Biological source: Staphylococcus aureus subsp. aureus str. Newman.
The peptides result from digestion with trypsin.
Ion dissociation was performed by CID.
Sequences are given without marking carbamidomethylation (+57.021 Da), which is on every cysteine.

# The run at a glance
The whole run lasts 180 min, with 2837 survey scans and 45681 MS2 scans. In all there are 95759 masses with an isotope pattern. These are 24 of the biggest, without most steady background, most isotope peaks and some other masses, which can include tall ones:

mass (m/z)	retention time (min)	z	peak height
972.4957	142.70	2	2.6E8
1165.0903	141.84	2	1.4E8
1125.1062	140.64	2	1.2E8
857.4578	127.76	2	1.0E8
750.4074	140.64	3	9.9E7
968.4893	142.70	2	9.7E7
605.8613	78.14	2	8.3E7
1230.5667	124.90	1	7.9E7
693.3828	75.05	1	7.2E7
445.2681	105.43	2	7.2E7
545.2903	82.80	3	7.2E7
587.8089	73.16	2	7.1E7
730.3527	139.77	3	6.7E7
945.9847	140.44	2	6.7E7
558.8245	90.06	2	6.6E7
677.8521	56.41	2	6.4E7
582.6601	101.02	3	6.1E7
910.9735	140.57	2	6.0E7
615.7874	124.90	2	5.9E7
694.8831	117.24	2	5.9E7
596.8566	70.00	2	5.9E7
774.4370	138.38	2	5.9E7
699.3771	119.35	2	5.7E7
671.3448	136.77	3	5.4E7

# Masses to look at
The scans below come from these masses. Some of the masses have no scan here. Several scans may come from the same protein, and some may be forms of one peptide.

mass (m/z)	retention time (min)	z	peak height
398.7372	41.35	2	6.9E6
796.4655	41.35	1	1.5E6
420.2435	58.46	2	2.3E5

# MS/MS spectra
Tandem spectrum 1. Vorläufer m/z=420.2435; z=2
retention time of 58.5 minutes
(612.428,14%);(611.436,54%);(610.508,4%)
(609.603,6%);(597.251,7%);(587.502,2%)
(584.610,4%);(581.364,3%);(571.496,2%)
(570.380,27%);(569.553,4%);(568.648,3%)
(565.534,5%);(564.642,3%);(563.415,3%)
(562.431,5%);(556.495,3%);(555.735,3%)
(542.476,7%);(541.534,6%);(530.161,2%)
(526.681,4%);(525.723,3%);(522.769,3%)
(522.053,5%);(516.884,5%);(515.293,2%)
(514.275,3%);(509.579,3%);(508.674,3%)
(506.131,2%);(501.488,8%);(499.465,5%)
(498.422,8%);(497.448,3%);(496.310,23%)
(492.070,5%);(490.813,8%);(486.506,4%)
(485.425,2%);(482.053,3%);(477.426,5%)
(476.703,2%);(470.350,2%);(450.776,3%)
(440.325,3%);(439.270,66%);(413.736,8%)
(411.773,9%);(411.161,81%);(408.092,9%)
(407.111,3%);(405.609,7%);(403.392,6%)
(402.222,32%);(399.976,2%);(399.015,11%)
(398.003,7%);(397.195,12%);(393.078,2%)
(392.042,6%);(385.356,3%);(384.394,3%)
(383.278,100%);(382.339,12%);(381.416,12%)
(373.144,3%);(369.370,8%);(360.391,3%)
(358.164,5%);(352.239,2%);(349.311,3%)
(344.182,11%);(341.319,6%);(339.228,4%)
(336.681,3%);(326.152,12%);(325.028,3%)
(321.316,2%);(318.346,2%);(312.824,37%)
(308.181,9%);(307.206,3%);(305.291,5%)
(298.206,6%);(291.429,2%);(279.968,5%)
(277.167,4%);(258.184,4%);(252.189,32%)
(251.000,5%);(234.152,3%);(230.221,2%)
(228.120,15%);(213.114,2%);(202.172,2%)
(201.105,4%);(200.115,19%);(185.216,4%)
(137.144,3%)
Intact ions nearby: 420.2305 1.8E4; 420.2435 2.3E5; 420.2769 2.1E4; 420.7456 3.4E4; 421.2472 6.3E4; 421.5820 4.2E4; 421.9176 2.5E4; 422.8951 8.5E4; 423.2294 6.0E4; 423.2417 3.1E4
Rank 1: unknown

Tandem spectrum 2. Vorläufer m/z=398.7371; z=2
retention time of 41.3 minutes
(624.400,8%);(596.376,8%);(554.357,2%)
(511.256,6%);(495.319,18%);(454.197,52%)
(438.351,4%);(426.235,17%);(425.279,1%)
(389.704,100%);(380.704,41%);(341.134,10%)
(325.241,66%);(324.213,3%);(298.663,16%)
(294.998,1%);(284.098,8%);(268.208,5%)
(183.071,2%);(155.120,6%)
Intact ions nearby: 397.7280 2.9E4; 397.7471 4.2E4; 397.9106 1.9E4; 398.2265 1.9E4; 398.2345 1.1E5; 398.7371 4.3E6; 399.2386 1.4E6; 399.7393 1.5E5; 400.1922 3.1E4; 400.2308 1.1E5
Rank 1: EATGLGLK(+8)
Probability correct: 0.99
Other contenders: none
Explained peaks: 268.208 y2, 325.241 y3, 495.319 y5, 596.376 y6, 183.071 b2-H2O, 341.134 b4-H2O, 511.256 b6-H2O

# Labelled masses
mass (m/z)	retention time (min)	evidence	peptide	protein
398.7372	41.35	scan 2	EATGLGLK(+8)	rplL
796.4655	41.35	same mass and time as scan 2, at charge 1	EATGLGLK(+8)	rplL
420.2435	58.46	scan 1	unlabelled	-